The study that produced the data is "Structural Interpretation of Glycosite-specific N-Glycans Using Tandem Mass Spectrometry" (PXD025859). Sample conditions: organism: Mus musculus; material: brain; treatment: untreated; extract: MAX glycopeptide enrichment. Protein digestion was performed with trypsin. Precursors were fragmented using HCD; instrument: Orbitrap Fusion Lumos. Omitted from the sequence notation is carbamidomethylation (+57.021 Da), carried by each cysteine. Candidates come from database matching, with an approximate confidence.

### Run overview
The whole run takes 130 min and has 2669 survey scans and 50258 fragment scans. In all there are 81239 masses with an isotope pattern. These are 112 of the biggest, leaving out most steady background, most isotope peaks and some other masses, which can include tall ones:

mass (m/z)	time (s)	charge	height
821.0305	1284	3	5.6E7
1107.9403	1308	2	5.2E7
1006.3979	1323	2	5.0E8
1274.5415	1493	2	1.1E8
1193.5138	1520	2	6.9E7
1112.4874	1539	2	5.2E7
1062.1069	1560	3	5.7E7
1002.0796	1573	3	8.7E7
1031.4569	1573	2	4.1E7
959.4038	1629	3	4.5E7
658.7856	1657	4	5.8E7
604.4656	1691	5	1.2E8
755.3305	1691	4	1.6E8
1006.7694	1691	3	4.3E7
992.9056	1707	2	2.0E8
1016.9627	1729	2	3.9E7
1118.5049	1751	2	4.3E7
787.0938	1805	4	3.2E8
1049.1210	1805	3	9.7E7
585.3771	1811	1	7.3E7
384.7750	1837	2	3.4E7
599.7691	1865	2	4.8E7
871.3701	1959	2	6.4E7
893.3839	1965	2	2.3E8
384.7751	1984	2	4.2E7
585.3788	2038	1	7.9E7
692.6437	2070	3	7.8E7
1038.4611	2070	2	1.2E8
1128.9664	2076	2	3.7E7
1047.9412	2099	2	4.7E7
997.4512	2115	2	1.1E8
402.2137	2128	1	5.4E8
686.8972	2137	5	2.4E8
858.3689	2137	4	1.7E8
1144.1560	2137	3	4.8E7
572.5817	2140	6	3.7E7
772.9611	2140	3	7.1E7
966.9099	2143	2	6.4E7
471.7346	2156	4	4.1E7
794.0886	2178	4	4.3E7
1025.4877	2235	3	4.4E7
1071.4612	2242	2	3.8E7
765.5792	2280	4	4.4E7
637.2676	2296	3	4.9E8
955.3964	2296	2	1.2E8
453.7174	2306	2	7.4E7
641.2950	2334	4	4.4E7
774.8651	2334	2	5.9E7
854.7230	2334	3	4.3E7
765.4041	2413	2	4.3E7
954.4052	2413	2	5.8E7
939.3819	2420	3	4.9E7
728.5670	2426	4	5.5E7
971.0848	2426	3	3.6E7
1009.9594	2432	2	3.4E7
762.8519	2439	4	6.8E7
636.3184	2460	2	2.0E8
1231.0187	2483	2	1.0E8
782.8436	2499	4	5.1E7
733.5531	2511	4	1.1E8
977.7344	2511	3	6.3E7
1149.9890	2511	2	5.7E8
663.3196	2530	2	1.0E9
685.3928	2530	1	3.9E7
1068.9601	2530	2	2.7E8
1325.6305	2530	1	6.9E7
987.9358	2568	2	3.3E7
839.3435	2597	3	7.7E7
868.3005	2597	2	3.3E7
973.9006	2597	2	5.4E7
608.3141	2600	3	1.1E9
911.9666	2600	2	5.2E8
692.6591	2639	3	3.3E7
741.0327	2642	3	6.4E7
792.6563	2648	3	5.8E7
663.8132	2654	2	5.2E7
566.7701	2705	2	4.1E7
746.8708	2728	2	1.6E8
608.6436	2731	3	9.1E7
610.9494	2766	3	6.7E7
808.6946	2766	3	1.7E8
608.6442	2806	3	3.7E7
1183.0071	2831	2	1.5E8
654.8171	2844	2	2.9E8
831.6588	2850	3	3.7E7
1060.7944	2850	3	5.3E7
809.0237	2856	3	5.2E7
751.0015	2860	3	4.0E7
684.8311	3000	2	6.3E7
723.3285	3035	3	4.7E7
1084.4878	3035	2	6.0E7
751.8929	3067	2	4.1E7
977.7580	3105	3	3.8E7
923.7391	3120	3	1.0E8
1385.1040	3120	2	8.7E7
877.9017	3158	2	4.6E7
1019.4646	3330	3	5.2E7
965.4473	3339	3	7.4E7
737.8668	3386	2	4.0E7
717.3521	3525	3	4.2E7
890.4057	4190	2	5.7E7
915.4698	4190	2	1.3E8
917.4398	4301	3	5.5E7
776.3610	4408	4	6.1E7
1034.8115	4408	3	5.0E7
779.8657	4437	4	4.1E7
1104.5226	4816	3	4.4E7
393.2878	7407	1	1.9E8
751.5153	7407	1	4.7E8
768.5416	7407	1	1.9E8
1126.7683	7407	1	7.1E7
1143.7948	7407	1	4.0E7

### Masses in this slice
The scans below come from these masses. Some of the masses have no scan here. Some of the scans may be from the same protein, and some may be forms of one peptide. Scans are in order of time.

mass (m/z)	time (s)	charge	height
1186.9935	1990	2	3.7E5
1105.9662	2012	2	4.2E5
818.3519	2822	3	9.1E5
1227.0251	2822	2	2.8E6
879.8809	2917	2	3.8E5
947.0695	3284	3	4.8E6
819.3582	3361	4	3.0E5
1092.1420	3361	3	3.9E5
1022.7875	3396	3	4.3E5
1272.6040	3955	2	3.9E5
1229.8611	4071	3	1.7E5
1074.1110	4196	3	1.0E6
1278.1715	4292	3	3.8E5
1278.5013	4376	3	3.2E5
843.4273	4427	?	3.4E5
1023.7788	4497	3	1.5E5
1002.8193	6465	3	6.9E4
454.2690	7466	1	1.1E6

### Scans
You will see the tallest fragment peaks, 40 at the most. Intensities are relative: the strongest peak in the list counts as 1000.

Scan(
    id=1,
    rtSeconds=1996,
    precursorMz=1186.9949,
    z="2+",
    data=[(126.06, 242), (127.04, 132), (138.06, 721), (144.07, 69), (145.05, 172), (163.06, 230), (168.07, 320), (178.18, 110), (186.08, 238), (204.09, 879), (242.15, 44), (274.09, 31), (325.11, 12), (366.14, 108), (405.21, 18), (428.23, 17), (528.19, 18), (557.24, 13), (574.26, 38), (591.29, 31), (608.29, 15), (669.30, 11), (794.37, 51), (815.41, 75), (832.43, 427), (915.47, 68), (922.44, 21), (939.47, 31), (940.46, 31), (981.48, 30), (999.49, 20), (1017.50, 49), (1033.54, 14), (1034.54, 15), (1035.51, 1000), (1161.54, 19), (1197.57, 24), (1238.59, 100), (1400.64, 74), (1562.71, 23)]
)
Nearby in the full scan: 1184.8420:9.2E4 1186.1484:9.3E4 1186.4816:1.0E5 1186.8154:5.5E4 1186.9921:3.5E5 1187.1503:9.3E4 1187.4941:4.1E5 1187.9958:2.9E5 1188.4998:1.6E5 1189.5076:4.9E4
Peak labels: 405.21 -> y(4), 591.29 -> y(5) +W, 242.15 -> b(2) +LQ, 428.23 -> b(3) +W, 574.26 -> y(5)-NH3, 669.30 -> b(6)-NH3, 138.06 -> HexNAc fragment, 144.07 -> HexNAc fragment, 168.07 -> HexNAc-2H2O, 186.08 -> HexNAc-H2O, 204.09 -> HexNAc, 366.14 -> HexHexNAc, 528.19 -> Hex2HexNAc, 832.43 -> Y0, 1035.51 -> Y1, 1238.59 -> Y2, 1400.64 -> Y3, 1562.71 -> Y4
Match: LQWNGSK with an N-glycan of about 1541 Da, composition not settled - 0.90

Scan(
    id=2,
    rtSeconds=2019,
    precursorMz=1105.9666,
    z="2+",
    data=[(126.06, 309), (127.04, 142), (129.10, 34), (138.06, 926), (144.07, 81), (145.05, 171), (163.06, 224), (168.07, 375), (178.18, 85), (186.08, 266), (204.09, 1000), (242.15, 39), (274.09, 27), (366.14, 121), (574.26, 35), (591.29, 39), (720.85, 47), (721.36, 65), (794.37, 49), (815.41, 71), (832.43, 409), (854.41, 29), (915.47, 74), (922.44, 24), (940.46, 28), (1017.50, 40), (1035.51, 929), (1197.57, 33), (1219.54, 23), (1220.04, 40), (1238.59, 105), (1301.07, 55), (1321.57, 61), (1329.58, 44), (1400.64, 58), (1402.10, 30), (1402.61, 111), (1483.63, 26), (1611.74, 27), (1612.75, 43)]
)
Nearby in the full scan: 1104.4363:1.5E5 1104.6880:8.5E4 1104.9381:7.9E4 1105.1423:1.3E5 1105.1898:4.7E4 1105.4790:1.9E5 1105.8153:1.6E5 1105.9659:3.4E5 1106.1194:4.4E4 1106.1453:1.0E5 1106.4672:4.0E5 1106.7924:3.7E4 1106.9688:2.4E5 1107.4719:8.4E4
Peak labels: no ion series assigned
Match: no confident match

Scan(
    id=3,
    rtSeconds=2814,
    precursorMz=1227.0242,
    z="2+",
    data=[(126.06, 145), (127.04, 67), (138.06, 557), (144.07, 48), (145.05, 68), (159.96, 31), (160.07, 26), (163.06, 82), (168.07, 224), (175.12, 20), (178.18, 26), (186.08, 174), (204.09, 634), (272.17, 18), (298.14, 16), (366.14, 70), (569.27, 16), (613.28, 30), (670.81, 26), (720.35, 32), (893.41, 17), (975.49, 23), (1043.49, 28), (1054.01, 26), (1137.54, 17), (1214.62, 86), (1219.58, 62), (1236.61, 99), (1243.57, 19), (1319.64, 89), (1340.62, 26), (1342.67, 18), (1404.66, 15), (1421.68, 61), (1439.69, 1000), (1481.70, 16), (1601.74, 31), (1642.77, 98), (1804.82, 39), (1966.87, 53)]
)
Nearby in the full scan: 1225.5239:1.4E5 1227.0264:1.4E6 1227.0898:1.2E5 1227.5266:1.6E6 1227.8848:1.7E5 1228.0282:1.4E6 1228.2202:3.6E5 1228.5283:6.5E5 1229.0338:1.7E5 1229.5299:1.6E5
Peak labels: 175.12 -> y(1) +R, 613.28 -> y(5), 1137.54 -> y(10), 569.27 -> y(10)++, 298.14 -> y(5)-H2O++, 138.06 -> HexNAc fragment, 144.07 -> HexNAc fragment, 168.07 -> HexNAc-2H2O, 186.08 -> HexNAc-H2O, 204.09 -> HexNAc, 366.14 -> HexHexNAc, 720.35 -> Y1++, 1236.61 -> Y0, 1439.69 -> Y1, 1642.77 -> Y2, 1804.82 -> Y3, 1966.87 -> Y4
Match: VPAELN(HexNAc2Hex5)GSMYR - 0.90

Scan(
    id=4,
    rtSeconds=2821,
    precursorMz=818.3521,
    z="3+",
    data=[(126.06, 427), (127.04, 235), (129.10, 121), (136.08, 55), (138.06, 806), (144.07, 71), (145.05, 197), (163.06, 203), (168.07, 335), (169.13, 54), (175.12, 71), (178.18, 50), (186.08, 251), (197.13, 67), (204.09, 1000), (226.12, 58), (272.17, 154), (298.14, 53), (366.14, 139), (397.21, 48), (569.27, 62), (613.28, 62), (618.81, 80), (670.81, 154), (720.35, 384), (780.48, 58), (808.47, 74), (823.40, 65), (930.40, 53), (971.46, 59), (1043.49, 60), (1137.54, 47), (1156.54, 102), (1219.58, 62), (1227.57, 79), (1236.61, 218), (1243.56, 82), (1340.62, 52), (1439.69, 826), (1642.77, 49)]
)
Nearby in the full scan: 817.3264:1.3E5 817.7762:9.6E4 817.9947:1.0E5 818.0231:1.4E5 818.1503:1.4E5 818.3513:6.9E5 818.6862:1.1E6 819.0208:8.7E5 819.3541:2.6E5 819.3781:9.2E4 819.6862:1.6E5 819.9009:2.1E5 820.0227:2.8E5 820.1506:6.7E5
Peak labels: 175.12 -> y(1) +R, 613.28 -> y(5), 1137.54 -> y(10), 569.27 -> y(10)++, 197.13 -> b(2) +VP, 397.21 -> b(4) +AE, 298.14 -> y(5)-H2O++, 169.13 -> a(2), 138.06 -> HexNAc fragment, 144.07 -> HexNAc fragment, 168.07 -> HexNAc-2H2O, 186.08 -> HexNAc-H2O, 204.09 -> HexNAc, 366.14 -> HexHexNAc, 618.81 -> Y0++, 720.35 -> Y1++, 1236.61 -> Y0, 1439.69 -> Y1, 1642.77 -> Y2, 136.08 -> imm. Y
Match: VPAELN(HexNAc2Hex5)GSMYR - 0.90

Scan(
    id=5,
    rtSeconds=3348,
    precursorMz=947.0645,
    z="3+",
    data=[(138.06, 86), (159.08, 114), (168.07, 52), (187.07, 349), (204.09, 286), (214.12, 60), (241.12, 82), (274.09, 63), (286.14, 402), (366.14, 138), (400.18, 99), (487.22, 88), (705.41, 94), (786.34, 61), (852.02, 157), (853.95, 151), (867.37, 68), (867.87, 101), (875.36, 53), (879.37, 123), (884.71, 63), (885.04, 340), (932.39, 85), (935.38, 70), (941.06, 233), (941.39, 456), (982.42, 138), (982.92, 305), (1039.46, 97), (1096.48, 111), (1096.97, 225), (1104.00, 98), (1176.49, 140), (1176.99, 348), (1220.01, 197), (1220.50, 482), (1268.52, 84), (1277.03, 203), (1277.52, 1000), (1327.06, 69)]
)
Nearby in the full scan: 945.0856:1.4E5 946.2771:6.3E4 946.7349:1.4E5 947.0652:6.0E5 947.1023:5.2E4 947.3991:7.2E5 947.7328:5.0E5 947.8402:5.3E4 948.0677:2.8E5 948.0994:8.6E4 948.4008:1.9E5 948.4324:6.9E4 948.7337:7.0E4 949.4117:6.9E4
Peak labels: 705.41 -> y(6), 786.34 -> y(14)++, 867.87 -> y(15)++ +Y, 932.39 -> y(16)++ +E, 982.92 -> y(17)++ +T, 1039.46 -> y(18)++ +I, 1096.97 -> y(19)++ +D, 1176.99 -> y(20)++ +C, 1220.50 -> y(21)++ +S, 1277.52 -> y(22)++ +N, 852.02 -> y(22)+++, 1327.06 -> y(23)++ +V, 885.04 -> y(23)+++, 187.07 -> b(2) +DA, 286.14 -> b(3) +V, 400.18 -> b(4) +N, 487.22 -> b(5) +S, 875.36 -> b(8) +CDI, 1268.52 -> b(11) +TEY, 159.08 -> a(2), 941.06 -> prec-H2O+++, 941.39 -> prec-NH3+++, 214.12 -> int(VN)
Match: DAVNSCDITEYCTGDSGQ(deam)CPPNLHK - 0.80

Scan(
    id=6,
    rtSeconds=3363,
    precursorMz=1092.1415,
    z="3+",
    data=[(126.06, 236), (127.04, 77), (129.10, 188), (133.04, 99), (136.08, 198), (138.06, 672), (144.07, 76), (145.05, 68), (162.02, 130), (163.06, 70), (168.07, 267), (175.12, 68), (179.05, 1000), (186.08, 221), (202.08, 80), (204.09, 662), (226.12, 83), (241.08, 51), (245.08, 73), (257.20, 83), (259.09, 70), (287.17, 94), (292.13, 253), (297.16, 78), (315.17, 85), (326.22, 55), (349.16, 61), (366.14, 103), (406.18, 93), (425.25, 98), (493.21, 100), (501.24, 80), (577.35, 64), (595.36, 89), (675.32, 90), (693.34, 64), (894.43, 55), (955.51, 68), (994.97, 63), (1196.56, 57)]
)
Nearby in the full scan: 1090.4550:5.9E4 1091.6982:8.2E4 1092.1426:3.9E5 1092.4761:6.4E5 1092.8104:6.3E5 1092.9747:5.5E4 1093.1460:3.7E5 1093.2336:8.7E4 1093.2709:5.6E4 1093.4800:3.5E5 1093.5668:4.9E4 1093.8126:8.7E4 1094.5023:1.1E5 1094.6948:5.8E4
Peak labels: 179.05 -> y(1) +C, 292.13 -> y(2) +L, 349.16 -> y(3) +G, 406.18 -> y(4) +G, 493.21 -> y(5) +S, 257.20 -> b(2) +KK, 129.10 -> b(2)++, 693.34 -> b(6), 894.43 -> b(18)++, 326.22 -> b(3)-H3PO4, 204.09 -> b(3)-NH3++, 595.36 -> b(6)-H3PO4, 675.32 -> b(6)-H2O, 1196.56 -> b(24)-H3PO4++, 202.08 -> int(SGG), 226.12 -> int(PQ), 241.08 -> int(EE-H2O), 245.08 -> int(ED), 259.09 -> int(EE), 297.16 -> int(PQA), 315.17 -> int(SGGL), 425.25 -> int(PQAK), 133.04 -> imm. C(cam), 136.08 -> imm. Y
Match: KKS(ph)PATPQAKPDGAAGMAAEEEEDEYSGGLC - 0.85

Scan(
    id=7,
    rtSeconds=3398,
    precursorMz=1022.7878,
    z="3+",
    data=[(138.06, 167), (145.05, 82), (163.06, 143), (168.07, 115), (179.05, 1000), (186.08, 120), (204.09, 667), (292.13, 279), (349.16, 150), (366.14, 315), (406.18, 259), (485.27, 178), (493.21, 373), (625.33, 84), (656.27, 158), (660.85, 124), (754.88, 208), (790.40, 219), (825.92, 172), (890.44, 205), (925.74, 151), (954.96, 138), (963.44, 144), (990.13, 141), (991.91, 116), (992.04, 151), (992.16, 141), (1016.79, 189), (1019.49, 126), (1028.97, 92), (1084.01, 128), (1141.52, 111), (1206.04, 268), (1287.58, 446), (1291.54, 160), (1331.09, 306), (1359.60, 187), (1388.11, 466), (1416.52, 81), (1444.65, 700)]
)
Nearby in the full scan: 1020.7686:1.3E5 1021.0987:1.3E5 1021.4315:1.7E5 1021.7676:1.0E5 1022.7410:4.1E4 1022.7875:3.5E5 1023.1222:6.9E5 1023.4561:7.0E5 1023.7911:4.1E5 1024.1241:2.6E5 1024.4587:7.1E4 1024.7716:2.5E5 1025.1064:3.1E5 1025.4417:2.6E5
Against scan 6, the neutral mass is about 208.06 Da lighter. Recurring here: that scan's y(1), y(2), y(3), y(4) and y(5). Moved by the same mass, divided by the ion's charge: scan 6's b(6) to 485.27 (b(5) here), b(18)++ to 790.40 (b(17)++ here).
Peak labels: 179.05 -> y(1) +C, 292.13 -> y(2) +L, 349.16 -> y(3) +G, 406.18 -> y(4) +G, 493.21 -> y(5) +S, 656.27 -> y(6) +Y, 1416.52 -> y(12), 1291.54 -> y(25)++, 485.27 -> b(5), 625.33 -> b(13)++, 660.85 -> b(14)++ +A, 754.88 -> b(16)++ +GM, 790.40 -> b(17)++ +A, 825.92 -> b(18)++ +A, 890.44 -> b(19)++ +E, 954.96 -> b(20)++ +E, 1019.49 -> b(21)++ +E, 1084.01 -> b(22)++ +E, 1141.52 -> b(23)++ +D, 1206.04 -> b(24)++ +E, 1287.58 -> b(25)++ +Y, 1331.09 -> b(26)++ +S, 1359.60 -> b(27)++ +G, 1388.11 -> b(28)++ +G, 1444.65 -> b(29)++ +L, 1016.79 -> prec-H2O+++
Match: KSPATPQAKPDGAAGMAAEEEEDEYSGGLC - 0.99

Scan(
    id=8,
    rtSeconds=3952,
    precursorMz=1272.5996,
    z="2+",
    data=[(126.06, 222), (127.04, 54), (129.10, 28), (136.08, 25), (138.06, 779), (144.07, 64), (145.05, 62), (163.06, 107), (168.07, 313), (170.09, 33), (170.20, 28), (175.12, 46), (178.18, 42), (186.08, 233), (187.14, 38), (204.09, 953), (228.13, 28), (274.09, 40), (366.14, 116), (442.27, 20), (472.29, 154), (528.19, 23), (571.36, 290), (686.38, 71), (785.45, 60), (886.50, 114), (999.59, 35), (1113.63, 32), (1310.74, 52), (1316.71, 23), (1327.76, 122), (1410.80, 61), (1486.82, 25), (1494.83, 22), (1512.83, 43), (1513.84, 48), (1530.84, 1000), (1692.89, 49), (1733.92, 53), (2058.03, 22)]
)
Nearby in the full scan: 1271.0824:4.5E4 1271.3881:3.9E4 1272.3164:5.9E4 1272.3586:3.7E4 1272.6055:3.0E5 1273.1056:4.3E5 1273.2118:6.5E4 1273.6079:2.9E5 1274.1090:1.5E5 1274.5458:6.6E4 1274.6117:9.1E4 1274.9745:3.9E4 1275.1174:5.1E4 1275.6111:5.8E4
Peak labels: 129.10 -> y(1)-H2O, 136.08 -> imm. Y
Match: HVTEDCVFIYCQVGDKPYWK - 0.60; RVHTGERPYECSECGKSFTSR picked at isotope +1 - 0.10
The evidence is split between these peptides.

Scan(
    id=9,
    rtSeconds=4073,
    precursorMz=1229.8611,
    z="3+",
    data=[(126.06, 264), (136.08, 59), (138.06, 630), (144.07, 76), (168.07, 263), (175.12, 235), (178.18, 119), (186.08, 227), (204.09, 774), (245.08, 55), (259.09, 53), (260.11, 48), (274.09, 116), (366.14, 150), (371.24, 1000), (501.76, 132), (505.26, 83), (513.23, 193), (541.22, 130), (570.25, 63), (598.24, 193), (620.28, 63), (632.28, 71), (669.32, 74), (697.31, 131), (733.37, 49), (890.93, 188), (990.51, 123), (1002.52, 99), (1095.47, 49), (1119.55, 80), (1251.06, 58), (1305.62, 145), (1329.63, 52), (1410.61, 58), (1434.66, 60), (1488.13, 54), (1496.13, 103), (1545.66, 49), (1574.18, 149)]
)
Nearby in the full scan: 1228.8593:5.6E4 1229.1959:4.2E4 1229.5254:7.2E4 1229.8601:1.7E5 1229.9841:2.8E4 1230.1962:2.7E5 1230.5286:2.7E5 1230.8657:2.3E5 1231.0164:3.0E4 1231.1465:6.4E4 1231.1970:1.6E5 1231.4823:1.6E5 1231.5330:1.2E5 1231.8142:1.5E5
Peak labels: 175.12 -> y(1) +R, 371.24 -> y(3) +PV, 1002.52 -> y(8), 501.76 -> y(8)++, 890.93 -> y(15)++, 1251.06 -> y(21)++, 1496.13 -> y(25)++, 1545.66 -> y(26)++ +V, 1574.18 -> y(27)++ +G, 260.11 -> b(2) +VC, 541.22 -> b(5) +SGH, 598.24 -> b(6) +G, 697.31 -> b(7) +V, 1329.63 -> y(12)-NH3, 513.23 -> a(5), 570.25 -> a(6), 669.32 -> a(7)
Match: VCSGHGVCSNEATCICDFTWAGTDCSIRDPVR - 0.90

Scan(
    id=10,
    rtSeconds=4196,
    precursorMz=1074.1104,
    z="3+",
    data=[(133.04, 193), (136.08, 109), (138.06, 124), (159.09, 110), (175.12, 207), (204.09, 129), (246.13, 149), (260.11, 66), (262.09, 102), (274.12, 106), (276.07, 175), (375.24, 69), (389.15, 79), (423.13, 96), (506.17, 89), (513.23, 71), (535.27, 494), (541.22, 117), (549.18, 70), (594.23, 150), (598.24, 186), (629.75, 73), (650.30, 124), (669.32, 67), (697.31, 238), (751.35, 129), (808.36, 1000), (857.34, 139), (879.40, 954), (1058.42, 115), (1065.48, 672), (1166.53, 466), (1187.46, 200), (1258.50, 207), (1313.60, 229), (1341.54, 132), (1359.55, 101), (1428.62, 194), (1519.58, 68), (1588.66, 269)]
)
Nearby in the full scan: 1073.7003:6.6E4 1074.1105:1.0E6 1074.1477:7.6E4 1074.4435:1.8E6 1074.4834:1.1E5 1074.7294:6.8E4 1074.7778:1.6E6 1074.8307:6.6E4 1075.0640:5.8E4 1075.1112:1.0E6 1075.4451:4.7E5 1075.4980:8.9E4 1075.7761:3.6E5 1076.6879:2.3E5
Relative to scan 9, this peptide measures about 467.25 Da lighter. Recurring here: scan 9's b(2), b(5), b(6), b(7) and y(1). Shifted by that mass: scan 9's y(8) to 535.27 (y(4) here).
Peak labels: 175.12 -> y(1) +R, 375.24 -> y(3) +SI, 535.27 -> y(4) +C, 650.30 -> y(5) +D, 751.35 -> y(6) +T, 808.36 -> y(7) +G, 879.40 -> y(8) +A, 1065.48 -> y(9) +W, 1166.53 -> y(10) +T, 1313.60 -> y(11) +F, 1428.62 -> y(12) +D, 1588.66 -> y(13) +C, 260.11 -> b(2) +VC, 541.22 -> b(5) +SGH, 598.24 -> b(6) +G, 697.31 -> b(7) +V, 857.34 -> b(8) +C, 1058.42 -> b(10) +SN, 1187.46 -> b(11) +E, 594.23 -> b(11)++, 1258.50 -> b(12) +A, 629.75 -> b(12)++, 1359.55 -> b(13) +T, 1519.58 -> b(14) +C, 1341.54 -> b(13)-H2O, 513.23 -> a(5), 669.32 -> a(7), 246.13 -> int(CI-CO), 262.09 -> int(TC), 274.12 -> int(CI), 276.07 -> int(CD), 389.15 -> int(ICD), 423.13 -> int(CDF), 549.18 -> int(CICD), 133.04 -> imm. C(cam), 159.09 -> imm. W
Match: VCSGHGVCSNEATCICDFTWAGTDCSIR - 0.99

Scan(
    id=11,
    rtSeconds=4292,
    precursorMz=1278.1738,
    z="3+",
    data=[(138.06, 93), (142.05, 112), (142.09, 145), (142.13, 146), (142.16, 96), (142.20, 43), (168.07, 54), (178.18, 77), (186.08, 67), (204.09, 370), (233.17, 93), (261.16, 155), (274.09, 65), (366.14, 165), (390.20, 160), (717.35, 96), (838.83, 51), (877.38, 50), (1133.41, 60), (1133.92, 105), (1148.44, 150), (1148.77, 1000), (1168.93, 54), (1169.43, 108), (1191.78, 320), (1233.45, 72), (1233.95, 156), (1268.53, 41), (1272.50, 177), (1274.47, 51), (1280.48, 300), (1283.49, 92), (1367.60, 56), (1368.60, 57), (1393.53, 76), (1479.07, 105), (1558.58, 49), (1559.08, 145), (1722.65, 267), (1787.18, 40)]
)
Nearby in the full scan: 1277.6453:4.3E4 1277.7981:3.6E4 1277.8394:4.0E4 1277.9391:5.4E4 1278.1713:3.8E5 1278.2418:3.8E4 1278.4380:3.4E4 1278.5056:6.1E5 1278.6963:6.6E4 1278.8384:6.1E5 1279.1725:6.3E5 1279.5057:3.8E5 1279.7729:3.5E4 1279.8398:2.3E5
Peak labels: 1133.41 -> y(18)++, 1168.93 -> y(19)++ +A, 1233.45 -> y(20)++ +E, 1558.58 -> y(26)++, 261.16 -> b(2) +LF, 390.20 -> b(3) +E, 717.35 -> b(6) +PTE, 877.38 -> b(7) +C, 1268.53 -> b(11), 1367.60 -> b(12) +V, 1274.47 -> y(21)-NH3++, 233.17 -> a(2), 1272.50 -> prec-NH3+++, 1133.92 -> y(18)++ isotope, 1169.43 -> y(19)++ isotope, 1233.95 -> y(20)++ isotope, 1368.60 -> b(12) isotope, 1559.08 -> y(26)++ isotope
Match: LFEPTECGNGYVEAGEECDCGFHVECYGVCCK - 0.90

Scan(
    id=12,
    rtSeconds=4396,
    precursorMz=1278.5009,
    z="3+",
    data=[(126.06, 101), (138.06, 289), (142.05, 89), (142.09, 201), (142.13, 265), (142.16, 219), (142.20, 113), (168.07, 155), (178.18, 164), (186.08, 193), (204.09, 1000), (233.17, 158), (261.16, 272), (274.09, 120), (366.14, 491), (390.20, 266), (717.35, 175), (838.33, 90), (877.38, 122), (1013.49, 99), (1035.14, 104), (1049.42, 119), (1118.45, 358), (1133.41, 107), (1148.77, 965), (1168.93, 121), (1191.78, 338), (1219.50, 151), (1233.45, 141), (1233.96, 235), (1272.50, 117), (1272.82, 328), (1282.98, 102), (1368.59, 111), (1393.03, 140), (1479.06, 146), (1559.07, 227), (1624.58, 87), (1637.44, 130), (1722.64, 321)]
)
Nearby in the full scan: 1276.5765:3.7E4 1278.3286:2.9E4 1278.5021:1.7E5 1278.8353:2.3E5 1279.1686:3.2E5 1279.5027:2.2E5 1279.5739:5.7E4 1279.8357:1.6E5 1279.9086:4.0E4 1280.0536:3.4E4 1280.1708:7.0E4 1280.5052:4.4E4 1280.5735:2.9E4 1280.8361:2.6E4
Relative to scan 11, this peptide measures about 0.98 Da heavier. Shared peaks include scan 11's b(2), b(3), b(6), b(7), y(18)++, y(19)++ and y(20)++. Moved by the same mass, divided by the ion's charge: scan 11's b(12) to 1368.59, y(26)++ to 1559.07.
Peak labels: 838.33 -> y(13)++, 1133.41 -> y(18)++, 1168.93 -> y(19)++ +A, 1233.45 -> y(20)++ +E, 1282.98 -> y(21)++ +V, 1393.03 -> y(23)++ +GY, 1479.06 -> y(25)++ +GN(deam), 1559.07 -> y(26)++ +C, 1722.64 -> y(29)++ +PTE, 1148.77 -> y(29)+++, 1191.78 -> y(30)+++ +E, 261.16 -> b(2) +LF, 390.20 -> b(3) +E, 717.35 -> b(6) +PTE, 877.38 -> b(7) +C, 1049.42 -> b(9) +GN(deam), 1368.59 -> b(12) +GYV, 233.17 -> a(2), 1272.50 -> prec-H2O+++, 1272.82 -> prec-NH3+++, 1233.96 -> y(20)++ isotope
Match: LFEPTECGN(deam)GYVEAGEECDCGFHVECYGVCCK - 0.90

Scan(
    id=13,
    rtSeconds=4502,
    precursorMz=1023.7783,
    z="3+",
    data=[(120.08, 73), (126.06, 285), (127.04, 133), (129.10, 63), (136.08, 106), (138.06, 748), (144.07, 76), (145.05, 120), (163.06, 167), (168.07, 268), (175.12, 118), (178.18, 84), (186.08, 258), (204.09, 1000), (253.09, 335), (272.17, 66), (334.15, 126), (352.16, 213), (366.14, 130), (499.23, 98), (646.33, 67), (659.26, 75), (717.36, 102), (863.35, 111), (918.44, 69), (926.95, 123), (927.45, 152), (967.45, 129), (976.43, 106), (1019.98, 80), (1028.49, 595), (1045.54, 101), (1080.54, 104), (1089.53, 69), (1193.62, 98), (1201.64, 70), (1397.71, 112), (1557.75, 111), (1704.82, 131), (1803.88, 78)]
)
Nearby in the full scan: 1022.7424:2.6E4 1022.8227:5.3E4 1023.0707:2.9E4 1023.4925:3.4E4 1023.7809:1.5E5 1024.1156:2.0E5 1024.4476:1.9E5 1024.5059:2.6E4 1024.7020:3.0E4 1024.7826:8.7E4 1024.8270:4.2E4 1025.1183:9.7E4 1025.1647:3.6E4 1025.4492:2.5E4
Peak labels: 175.12 -> y(1) +R, 253.09 -> b(2) +HD, 352.16 -> b(3) +V, 499.23 -> b(4) +F, 659.26 -> b(5) +C, 863.35 -> b(7) +GF, 976.43 -> b(8) +L, 1089.53 -> b(9) +L, 334.15 -> b(3)-H2O, 138.06 -> HexNAc fragment, 144.07 -> HexNAc fragment, 168.07 -> HexNAc-2H2O, 186.08 -> HexNAc-H2O, 204.09 -> HexNAc, 366.14 -> HexHexNAc, 926.95 -> Y0++, 1028.49 -> Y1++, 120.08 -> imm. F, 927.45 -> Y0++ isotope
Match: HDVFCGFLLCTN(HexNAc2Hex5)LTR - 0.90

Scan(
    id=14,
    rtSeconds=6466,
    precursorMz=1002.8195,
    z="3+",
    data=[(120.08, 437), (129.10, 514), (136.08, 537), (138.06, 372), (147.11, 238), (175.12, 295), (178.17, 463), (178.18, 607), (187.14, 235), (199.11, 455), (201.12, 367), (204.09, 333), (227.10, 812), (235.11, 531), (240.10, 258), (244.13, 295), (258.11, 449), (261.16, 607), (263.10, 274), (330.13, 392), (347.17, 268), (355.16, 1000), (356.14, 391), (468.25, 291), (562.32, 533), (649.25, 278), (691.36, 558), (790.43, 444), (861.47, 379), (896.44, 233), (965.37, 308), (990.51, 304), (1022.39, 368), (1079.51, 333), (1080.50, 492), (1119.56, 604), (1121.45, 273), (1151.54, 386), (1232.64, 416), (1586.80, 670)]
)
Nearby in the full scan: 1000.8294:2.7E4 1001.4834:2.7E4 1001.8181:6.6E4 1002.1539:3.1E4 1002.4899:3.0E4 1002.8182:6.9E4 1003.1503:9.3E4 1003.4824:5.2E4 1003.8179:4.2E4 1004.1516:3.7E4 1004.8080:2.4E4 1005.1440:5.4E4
Peak labels: 147.11 -> y(1) +K, 261.16 -> y(2) +N, 562.32 -> y(5) +STI, 691.36 -> y(6) +E, 790.43 -> y(7) +V, 861.47 -> y(8) +A, 990.51 -> y(9) +E, 1119.56 -> y(10) +E, 1232.64 -> y(11) +I, 1586.80 -> y(14) +PEQ, 263.10 -> b(2) +DF, 649.25 -> b(5) +EQE, 965.37 -> b(8) +CGV, 1022.39 -> b(9) +G, 129.10 -> y(1)-H2O, 244.13 -> y(2)-NH3, 235.11 -> a(2), 199.11 -> int(TP), 201.12 -> int(VT), 227.10 -> int(PE), 240.10 -> int(EQ-H2O), 258.11 -> int(EQ), 330.13 -> int(EEA), 355.16 -> int(PEQ), 468.25 -> int(PEQI), 120.08 -> imm. F
Match: DFEQECGVGVVVTPEQIEEAVESTINK - 0.99

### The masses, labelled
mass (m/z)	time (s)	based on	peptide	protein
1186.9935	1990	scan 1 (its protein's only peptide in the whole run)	LQWNGSK, glycosylated (about 1541 Da of glycan, composition uncertain)	Scn3b (rests on one peptide)
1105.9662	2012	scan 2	unknown	-
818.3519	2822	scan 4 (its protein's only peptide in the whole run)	VPAELN(HexNAc2Hex5)GSMYR	Igsf21 (rests on one peptide)
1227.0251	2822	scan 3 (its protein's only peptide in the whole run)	VPAELN(HexNAc2Hex5)GSMYR	Igsf21 (rests on one peptide)
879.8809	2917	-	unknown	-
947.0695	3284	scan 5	DAVNSCDITEYCTGDSGQ(deam)CPPNLHK (uncertain)	Adam23, if the peptide is right
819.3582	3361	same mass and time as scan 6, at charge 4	KKS(ph)PATPQAKPDGAAGMAAEEEEDEYSGGLC	Napg
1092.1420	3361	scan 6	KKS(ph)PATPQAKPDGAAGMAAEEEEDEYSGGLC	Napg
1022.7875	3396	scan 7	KSPATPQAKPDGAAGMAAEEEEDEYSGGLC	Napg
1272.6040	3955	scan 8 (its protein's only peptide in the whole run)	HVTEDCVFIYCQVGDKPYWK (uncertain)	Txndc17, if the peptide is right (rests on one peptide)
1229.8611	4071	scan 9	VCSGHGVCSNEATCICDFTWAGTDCSIRDPVR	Adam23
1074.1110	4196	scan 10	VCSGHGVCSNEATCICDFTWAGTDCSIR	Adam23
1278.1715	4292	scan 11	LFEPTECGNGYVEAGEECDCGFHVECYGVCCK	Adam23
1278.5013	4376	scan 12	LFEPTECGN(deam)GYVEAGEECDCGFHVECYGVCCK	Adam23
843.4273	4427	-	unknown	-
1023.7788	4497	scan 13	HDVFCGFLLCTN(HexNAc2Hex5)LTR	Adam23
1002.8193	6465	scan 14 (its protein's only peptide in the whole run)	DFEQECGVGVVVTPEQIEEAVESTINK	Qars1 (rests on one peptide)
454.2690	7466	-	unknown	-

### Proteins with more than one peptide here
- Scans 6 and 7: 2 peptides of Gamma-soluble NSF attachment protein (Napg, Q9CWZ7). These scans cover residues 282-312 of its 312 residues.
- Scans 9, 10, 11, 12 and 13: 4 peptides of Disintegrin and metalloproteinase domain-containing protein 23 (Adam23, Q9R1V7). These scans cover residues 496-527, 650-664 and 741-772 of its 829 residues. Scan 5 may belong here too.